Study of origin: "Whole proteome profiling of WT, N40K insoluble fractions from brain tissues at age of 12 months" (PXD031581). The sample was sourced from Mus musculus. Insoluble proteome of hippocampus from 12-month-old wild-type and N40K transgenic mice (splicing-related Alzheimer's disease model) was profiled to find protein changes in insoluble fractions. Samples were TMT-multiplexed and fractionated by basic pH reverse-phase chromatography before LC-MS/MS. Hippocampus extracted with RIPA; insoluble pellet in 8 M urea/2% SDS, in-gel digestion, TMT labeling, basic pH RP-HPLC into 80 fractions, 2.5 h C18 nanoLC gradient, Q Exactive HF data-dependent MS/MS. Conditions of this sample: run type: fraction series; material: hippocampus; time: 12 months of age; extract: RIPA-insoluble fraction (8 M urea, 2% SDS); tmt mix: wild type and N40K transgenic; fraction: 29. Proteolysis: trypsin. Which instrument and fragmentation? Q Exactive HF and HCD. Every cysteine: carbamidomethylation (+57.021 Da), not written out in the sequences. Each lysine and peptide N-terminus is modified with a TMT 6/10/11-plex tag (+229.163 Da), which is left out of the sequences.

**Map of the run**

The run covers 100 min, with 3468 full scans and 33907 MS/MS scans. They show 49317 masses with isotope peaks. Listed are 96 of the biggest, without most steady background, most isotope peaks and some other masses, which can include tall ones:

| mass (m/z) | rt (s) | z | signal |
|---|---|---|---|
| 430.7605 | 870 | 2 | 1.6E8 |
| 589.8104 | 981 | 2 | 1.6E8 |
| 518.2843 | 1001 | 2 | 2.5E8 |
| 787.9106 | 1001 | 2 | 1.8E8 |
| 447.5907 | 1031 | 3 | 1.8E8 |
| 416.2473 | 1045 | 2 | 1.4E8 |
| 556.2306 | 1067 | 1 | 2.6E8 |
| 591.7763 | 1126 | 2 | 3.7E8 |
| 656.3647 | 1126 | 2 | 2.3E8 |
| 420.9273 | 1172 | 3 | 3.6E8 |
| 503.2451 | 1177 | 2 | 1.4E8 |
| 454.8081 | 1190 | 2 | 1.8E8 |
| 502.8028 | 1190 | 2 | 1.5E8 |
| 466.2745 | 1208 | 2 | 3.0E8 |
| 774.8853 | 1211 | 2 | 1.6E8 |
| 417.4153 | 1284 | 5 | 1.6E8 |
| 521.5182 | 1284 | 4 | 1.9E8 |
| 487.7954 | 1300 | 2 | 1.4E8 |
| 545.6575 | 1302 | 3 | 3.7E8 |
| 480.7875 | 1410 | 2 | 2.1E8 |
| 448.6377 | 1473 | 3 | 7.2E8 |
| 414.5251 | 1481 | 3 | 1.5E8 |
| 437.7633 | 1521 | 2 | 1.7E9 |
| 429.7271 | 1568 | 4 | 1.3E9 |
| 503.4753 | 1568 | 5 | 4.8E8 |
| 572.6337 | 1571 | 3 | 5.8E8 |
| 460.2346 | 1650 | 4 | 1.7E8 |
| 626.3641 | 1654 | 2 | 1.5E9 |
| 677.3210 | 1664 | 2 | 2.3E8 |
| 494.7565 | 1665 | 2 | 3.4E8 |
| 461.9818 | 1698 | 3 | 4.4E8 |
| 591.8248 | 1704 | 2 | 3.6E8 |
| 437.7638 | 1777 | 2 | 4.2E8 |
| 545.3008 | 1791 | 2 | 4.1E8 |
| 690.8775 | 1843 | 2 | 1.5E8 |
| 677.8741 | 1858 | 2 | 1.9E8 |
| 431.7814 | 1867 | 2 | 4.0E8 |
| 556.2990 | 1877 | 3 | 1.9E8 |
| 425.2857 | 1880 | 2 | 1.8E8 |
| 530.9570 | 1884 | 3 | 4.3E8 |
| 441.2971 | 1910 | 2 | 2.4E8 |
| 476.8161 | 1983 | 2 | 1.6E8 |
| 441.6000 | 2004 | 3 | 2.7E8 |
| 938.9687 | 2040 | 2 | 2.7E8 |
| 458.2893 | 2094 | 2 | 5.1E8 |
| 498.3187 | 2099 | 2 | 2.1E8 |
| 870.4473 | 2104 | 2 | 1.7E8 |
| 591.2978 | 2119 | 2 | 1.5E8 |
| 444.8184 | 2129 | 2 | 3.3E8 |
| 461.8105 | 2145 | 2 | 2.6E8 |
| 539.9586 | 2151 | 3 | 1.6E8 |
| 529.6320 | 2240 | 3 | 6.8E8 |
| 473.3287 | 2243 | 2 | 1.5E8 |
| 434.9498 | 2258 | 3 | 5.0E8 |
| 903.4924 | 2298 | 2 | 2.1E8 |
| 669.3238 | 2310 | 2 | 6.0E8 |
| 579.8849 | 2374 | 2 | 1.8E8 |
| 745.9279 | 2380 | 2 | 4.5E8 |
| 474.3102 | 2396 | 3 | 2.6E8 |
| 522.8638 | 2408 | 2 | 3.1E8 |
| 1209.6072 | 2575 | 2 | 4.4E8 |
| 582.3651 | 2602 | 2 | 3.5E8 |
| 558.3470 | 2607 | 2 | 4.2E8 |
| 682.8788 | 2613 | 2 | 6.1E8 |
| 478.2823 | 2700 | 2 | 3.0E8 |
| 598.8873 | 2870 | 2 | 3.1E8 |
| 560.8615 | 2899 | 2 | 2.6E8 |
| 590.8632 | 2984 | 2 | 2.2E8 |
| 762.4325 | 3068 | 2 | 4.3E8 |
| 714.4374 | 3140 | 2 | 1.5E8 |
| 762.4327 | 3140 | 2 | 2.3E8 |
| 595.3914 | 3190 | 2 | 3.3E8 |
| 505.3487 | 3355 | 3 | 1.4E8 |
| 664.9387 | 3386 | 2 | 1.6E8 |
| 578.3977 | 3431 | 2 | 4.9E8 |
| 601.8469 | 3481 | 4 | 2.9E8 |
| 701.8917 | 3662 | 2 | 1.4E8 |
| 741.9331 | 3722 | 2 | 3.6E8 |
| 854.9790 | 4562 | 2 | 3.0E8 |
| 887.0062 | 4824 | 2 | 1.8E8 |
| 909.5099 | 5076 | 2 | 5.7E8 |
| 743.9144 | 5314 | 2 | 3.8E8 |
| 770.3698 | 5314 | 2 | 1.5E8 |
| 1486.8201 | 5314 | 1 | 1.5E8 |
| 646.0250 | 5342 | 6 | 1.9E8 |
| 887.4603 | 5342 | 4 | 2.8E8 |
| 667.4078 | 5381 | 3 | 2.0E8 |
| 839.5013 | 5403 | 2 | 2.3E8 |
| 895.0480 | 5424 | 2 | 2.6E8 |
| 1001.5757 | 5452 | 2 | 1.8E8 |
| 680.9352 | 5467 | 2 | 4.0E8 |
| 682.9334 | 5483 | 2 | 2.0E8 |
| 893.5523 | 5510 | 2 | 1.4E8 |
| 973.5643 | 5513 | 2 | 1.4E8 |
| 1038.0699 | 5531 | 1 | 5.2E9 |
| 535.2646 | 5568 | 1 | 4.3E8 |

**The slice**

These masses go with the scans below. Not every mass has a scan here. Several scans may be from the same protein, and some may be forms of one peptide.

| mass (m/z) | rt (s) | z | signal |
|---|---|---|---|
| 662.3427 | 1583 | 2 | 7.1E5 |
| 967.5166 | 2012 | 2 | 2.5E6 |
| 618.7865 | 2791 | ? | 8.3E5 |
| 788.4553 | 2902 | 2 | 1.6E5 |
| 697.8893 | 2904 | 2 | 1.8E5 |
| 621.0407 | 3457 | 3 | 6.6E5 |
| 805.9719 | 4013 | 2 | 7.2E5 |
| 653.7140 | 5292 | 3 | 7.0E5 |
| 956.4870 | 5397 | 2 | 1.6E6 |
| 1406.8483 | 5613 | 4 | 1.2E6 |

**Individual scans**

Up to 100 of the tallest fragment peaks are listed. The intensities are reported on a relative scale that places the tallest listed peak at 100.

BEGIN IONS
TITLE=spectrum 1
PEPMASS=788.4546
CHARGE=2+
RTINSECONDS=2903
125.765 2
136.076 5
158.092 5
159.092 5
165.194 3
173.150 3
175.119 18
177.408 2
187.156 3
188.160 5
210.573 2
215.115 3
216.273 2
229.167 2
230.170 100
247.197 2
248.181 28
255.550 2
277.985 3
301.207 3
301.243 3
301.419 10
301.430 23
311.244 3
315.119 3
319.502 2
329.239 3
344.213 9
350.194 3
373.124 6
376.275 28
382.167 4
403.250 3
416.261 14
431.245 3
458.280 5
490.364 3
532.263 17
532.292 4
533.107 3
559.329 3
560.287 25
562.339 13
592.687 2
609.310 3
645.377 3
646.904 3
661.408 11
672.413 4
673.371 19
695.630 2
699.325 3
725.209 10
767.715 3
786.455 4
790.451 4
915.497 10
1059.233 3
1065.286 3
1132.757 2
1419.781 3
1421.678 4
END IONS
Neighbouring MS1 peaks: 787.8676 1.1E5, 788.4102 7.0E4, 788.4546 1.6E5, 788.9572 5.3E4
Top hit: NSEIIEVGEK
Estimated confidence: 99%
From: Echinoderm microtubule-associated protein-like 5 (Eml5, Q8BQM8)
Matched peaks: 230.170 (cleaved tag); 344.213 (b1); 376.275 (y1); 403.250 (a2); 431.245 (b2); 532.292 (a3); 560.287 (b3); 562.339 (y3); 645.377 (a4); 661.408 (y4); 673.371 (b4); 786.455 (b5); 790.451 (y5); 915.497 (b6)

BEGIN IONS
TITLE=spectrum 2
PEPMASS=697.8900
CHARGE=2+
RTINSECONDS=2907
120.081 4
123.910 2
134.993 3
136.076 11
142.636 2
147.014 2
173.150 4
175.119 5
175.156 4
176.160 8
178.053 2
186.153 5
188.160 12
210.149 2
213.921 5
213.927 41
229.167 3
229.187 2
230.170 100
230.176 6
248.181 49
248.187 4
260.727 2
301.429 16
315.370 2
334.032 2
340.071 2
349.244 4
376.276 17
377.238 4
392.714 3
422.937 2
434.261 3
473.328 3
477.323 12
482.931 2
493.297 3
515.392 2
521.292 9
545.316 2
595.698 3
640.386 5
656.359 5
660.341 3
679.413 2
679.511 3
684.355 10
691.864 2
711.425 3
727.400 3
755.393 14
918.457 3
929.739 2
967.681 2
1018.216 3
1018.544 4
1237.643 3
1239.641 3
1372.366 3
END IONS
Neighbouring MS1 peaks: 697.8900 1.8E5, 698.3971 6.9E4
Top hit: FGSYAYTK
Estimated confidence: 99%
From: Gamma-aminobutyric acid receptor subunit alpha-3 (Gabra3, P26049)
Matched peaks: 120.081 (Imm-F); 136.076 (Imm-Y); 230.170 (cleaved tag); 349.244 (a1); 376.276 (y1); 377.238 (b1); 434.261 (b2); 477.323 (y2); 493.297 (a3); 521.292 (b3); 640.386 (y3); 656.359 (a4); 684.355 (b4); 711.425 (y4); 727.400 (a5); 755.393 (b5); 918.457 (b6); 1018.544 (y7)

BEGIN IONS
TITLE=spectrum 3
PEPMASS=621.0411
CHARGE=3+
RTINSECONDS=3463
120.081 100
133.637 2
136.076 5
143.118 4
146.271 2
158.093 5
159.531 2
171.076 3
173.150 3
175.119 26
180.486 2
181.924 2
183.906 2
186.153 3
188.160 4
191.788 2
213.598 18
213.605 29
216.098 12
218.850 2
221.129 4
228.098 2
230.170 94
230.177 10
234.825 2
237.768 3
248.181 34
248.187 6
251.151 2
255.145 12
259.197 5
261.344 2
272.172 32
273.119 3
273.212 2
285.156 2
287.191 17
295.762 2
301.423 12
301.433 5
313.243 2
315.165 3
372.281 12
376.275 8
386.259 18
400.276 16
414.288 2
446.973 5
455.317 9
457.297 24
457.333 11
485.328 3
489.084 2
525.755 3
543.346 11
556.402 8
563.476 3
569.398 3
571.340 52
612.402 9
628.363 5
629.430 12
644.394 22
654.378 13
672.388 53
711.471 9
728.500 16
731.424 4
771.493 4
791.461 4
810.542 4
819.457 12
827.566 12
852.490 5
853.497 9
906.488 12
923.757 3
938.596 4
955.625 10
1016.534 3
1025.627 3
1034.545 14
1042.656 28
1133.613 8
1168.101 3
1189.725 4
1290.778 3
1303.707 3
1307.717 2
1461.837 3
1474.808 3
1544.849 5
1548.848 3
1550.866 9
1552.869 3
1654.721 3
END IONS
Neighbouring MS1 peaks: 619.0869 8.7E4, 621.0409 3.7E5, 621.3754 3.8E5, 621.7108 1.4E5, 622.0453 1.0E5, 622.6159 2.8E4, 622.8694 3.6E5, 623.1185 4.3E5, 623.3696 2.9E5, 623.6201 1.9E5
Top hit: GIGNTFSQVVKPR
Estimated confidence: 99%
From: G-patch domain and KOW motifs-containing protein (Gpkow, Q56A08)
Matched peaks: 120.081 (Imm-F); 158.093 (y1-NH3); 175.119 (y1); 216.098 (internal NT); 230.170 (cleaved tag); 255.145 (y2-NH3); 259.197 (a1); 272.172 (y2); 273.119 (internal GNT); 285.156 (internal IGN); 287.191 (b1); 315.165 (internal SQV); 372.281 (a2); 400.276 (b2); 414.288 (y5++); 455.317 (internal KP); 457.297 (b3); 457.333 (internal VK); 543.346 (a4); 556.402 (internal VVK); 571.340 (b4); 612.402 (y3-NH3); 629.430 (y3); 644.394 (a5); 654.378 (b5-H2O); 672.388 (b5); 711.471 (y4-NH3); 728.500 (y4); 731.424 (y11++); 791.461 (a6); 810.542 (y5-NH3); 819.457 (b6); 827.566 (y5); 906.488 (b7); 938.596 (y6-NH3); 955.625 (y6); 1016.534 (b8-H2O); 1025.627 (y7-NH3); 1034.545 (b8); 1042.656 (y7); 1133.613 (b9); 1189.725 (y8); 1290.778 (y9); 1461.837 (y11)

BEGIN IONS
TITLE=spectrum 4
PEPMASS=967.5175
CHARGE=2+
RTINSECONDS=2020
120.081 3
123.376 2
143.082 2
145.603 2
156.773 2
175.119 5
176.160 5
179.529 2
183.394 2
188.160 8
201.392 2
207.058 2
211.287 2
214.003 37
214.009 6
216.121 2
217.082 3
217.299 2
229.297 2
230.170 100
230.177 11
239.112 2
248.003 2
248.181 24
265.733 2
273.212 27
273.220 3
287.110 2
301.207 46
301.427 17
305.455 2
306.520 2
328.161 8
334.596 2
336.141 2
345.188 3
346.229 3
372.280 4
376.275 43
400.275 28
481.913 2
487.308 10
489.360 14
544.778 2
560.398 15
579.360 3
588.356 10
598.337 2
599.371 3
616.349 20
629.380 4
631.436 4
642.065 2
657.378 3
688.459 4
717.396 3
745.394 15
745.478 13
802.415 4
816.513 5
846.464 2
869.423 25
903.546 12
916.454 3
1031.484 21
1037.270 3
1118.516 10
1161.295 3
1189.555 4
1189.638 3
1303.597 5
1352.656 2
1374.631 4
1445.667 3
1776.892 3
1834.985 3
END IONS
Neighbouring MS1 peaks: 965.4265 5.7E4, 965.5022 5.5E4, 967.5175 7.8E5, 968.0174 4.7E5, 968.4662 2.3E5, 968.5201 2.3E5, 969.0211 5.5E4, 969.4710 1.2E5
Top hit: AVSEEGNDSAGGAALK
Estimated confidence: 99%
From: Phosphodiesterase (Pde4d, E9PVU7)
Matched peaks: 143.082 (internal AA); 217.082 (internal SE); 230.170 (cleaved tag); 273.212 (a1); 301.207 (b1); 372.280 (a2); 376.275 (y1); 400.275 (b2); 487.308 (b3); 489.360 (y2); 560.398 (y3); 588.356 (a4); 598.337 (b4-H2O); 616.349 (b4); 631.436 (y4); 688.459 (y5); 717.396 (a5); 745.394 (b5); 745.478 (y6); 802.415 (b6); 816.513 (y7); 903.546 (y8); 916.454 (b7); 1031.484 (b8); 1118.516 (b9); 1189.555 (b10); 1189.638 (y11); 1303.597 (b12); 1374.631 (b13); 1445.667 (b14)

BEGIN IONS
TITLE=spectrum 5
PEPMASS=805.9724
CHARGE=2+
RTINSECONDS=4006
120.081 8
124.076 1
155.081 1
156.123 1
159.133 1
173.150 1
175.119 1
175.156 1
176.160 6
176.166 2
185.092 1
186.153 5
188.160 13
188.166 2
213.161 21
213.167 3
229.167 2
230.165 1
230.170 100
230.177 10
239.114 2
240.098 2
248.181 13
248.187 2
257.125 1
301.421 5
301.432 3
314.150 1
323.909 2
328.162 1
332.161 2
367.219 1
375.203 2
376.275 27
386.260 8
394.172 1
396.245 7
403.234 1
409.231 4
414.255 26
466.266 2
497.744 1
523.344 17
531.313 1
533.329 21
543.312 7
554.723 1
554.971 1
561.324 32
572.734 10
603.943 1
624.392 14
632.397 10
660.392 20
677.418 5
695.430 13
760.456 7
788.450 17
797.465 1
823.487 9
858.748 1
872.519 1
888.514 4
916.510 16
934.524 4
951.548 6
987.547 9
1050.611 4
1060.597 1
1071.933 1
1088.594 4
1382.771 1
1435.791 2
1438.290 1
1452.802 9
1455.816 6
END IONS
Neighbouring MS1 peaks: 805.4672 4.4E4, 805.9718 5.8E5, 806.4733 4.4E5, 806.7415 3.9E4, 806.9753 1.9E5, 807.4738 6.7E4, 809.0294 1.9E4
Top hit: PSFVQQATFK
Estimated confidence: 99%
From: Transcription factor HIVEP2 (Hivep2, Q3UHF7)
Matched peaks: 120.081 (Imm-F); 230.170 (cleaved tag); 257.125 (internal QQ); 328.162 (internal QQA); 375.203 (internal FVQ); 376.275 (y1); 386.260 (a2); 396.245 (b2-H2O); 414.255 (b2); 523.344 (y2); 533.329 (a3); 543.312 (b3-H2O); 561.324 (b3); 624.392 (y3); 632.397 (a4); 660.392 (b4); 677.418 (y4-H2O); 695.430 (y4); 760.456 (a5); 788.450 (b5); 823.487 (y5); 888.514 (a6); 916.510 (b6); 934.524 (y6-NH3); 951.548 (y6); 987.547 (b7); 1050.611 (y7); 1060.597 (a8); 1088.594 (b8)

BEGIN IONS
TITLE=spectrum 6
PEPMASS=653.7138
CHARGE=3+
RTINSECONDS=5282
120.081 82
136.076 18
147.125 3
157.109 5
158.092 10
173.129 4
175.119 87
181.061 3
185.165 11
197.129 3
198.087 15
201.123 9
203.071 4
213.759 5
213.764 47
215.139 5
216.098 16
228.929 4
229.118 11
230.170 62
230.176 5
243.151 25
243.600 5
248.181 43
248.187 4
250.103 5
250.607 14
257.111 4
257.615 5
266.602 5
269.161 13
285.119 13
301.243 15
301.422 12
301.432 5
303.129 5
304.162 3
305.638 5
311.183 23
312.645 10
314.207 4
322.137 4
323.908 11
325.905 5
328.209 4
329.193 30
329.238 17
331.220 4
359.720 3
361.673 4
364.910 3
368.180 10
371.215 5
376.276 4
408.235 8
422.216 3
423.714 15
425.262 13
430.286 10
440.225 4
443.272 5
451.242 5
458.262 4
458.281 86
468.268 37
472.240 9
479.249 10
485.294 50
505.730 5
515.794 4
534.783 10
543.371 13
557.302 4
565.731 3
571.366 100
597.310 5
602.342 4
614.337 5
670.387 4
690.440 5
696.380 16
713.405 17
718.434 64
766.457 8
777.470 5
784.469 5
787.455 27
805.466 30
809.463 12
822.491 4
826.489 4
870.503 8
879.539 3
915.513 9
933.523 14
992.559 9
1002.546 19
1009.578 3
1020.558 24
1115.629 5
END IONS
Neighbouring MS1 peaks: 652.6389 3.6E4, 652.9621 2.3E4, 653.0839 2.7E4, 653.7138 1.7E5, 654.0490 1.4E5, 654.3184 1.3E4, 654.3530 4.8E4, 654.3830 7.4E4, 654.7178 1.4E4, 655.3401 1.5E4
Top hit: VEIFSQSLLVEPGRR
Estimated confidence: 99%
From: Microtubule-associated protein (Mapt, A2A5Y6)
Matched peaks: 120.081 (Imm-F); 157.109 (y1-H2O); 158.092 (y1-NH3); 173.129 (internal SL-CO); 175.119 (y1); 198.087 (internal SQ-H2O); 201.123 (internal SL); 216.098 (internal SQ); 229.118 (internal VE); 230.170 (cleaved tag); 243.151 (y4++); 285.119 (internal SQS-H2O); 301.243 (a1); 303.129 (internal SQS); 311.183 (internal PGR); 314.207 (internal SLL); 329.238 (b1); 331.220 (y2); 371.215 (y3-NH3); 430.286 (a2); 440.225 (internal EPGR); 458.281 (b2); 468.268 (y4-NH3); 485.294 (y4); 543.371 (a3); 571.366 (b3); 597.310 (y5-NH3); 614.337 (y5); 690.440 (a4); 696.380 (y6-NH3); 713.405 (y6); 718.434 (b4); 777.470 (a5); 787.455 (b5-H2O); 805.466 (b5); 809.463 (y7-NH3); 826.489 (y7); 915.513 (b6-H2O); 933.523 (b6); 992.559 (a7); 1002.546 (b7-H2O); 1009.578 (y9-NH3); 1020.558 (b7); 1115.629 (b8-H2O)

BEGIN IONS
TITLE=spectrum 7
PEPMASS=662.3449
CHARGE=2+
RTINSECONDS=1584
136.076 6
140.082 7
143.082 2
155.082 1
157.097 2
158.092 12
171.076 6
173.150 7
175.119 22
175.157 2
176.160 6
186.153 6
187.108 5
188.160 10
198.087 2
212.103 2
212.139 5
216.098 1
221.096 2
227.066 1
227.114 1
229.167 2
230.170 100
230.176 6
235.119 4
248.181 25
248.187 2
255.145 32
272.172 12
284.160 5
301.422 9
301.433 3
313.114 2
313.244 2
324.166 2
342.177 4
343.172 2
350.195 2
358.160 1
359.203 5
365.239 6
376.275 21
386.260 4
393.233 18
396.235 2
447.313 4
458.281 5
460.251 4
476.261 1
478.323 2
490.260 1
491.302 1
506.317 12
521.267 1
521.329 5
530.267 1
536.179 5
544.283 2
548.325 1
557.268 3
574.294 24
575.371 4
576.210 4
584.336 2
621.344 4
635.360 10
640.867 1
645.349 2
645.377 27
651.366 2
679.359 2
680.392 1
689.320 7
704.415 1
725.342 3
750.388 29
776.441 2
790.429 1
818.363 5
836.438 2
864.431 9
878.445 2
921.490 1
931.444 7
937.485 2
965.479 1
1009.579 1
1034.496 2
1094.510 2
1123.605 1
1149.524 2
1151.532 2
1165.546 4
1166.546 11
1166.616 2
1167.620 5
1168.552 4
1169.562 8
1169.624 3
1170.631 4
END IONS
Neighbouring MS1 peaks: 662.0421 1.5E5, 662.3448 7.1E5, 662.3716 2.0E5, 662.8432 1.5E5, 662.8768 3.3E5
Top hit: YLEDNTSPR
Estimated confidence: 99%
From: Receptor-type tyrosine-protein phosphatase zeta (Ptprz1, B9EKR1)
Matched peaks: 136.076 (Imm-Y); 158.092 (y1-NH3); 175.119 (y1); 230.170 (cleaved tag); 255.145 (y2-NH3); 272.172 (y2); 342.177 (y3-NH3); 358.160 (internal LED); 359.203 (y3); 365.239 (a1); 393.233 (b1); 460.251 (y4); 478.323 (a2); 506.317 (b2); 557.268 (y5-NH3); 574.294 (y5); 635.360 (b3); 689.320 (y6); 750.388 (b4); 818.363 (y7); 836.438 (a5); 864.431 (b5); 931.444 (y8); 937.485 (a6); 965.479 (b6); 1034.496 (b7-H2O)

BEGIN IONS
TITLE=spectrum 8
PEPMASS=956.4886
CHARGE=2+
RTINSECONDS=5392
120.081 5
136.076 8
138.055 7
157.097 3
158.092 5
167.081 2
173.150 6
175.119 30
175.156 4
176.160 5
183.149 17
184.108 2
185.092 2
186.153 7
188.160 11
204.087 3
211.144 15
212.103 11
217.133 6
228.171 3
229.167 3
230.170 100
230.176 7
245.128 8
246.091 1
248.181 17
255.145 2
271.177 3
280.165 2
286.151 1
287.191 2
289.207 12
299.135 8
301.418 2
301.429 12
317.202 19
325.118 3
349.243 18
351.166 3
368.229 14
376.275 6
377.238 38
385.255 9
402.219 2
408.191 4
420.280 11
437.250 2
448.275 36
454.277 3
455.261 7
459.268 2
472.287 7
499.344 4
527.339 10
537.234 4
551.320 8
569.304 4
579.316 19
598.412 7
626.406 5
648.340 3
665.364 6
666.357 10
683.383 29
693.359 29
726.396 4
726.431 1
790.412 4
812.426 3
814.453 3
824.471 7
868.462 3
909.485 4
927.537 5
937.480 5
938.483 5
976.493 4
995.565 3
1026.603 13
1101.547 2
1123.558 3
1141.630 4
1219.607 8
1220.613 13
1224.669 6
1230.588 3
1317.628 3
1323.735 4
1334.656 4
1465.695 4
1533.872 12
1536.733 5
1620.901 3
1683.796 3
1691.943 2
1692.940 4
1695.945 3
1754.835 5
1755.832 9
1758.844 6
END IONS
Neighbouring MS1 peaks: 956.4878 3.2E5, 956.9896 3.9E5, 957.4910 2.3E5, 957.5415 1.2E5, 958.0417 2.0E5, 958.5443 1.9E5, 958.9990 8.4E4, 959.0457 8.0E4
Top hit: FAMNPFYEPNSPIR
Estimated confidence: 99%
From: Trafficking protein particle complex subunit 2 (Trappc2, Q9CQP2)
Matched peaks: 120.081 (Imm-F); 136.076 (Imm-Y); 158.092 (y1-NH3); 175.119 (y1); 230.170 (cleaved tag); 271.177 (y2-NH3); 299.135 (internal PNS); 349.243 (a1); 368.229 (y3-NH3); 377.238 (b1); 385.255 (y3); 408.191 (internal PFY); 420.280 (a2); 448.275 (b2); 454.277 (y4-H2O); 455.261 (y4-NH3); 472.287 (y4); 537.234 (internal PFYE); 551.320 (a3); 569.304 (y5-NH3); 579.316 (b3); 665.364 (a4); 666.357 (y6-NH3); 683.383 (y6); 693.359 (b4); 790.412 (b5); 812.426 (y7); 909.485 (a6); 937.480 (b6); 938.483 (b6 13C); 1219.607 (y10)

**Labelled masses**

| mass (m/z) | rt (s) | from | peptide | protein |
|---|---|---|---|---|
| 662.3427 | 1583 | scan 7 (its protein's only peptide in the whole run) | YLEDNTSPR | Ptprz1 (rests on one peptide) |
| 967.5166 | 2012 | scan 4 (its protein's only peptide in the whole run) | AVSEEGNDSAGGAALK | Pde4d (rests on one peptide) |
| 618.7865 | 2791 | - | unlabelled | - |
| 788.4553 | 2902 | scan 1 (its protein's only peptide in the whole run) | NSEIIEVGEK | Eml5 (rests on one peptide) |
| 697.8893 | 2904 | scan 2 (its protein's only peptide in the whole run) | FGSYAYTK | Gabra3 (rests on one peptide) |
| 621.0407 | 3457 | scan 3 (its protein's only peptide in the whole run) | GIGNTFSQVVKPR | Gpkow (rests on one peptide) |
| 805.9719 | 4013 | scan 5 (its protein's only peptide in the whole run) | PSFVQQATFK | Hivep2 (rests on one peptide) |
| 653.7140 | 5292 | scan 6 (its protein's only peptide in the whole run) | VEIFSQSLLVEPGRR | Mapt (rests on one peptide) |
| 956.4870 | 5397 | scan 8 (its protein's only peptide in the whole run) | FAMNPFYEPNSPIR | Trappc2 (rests on one peptide) |
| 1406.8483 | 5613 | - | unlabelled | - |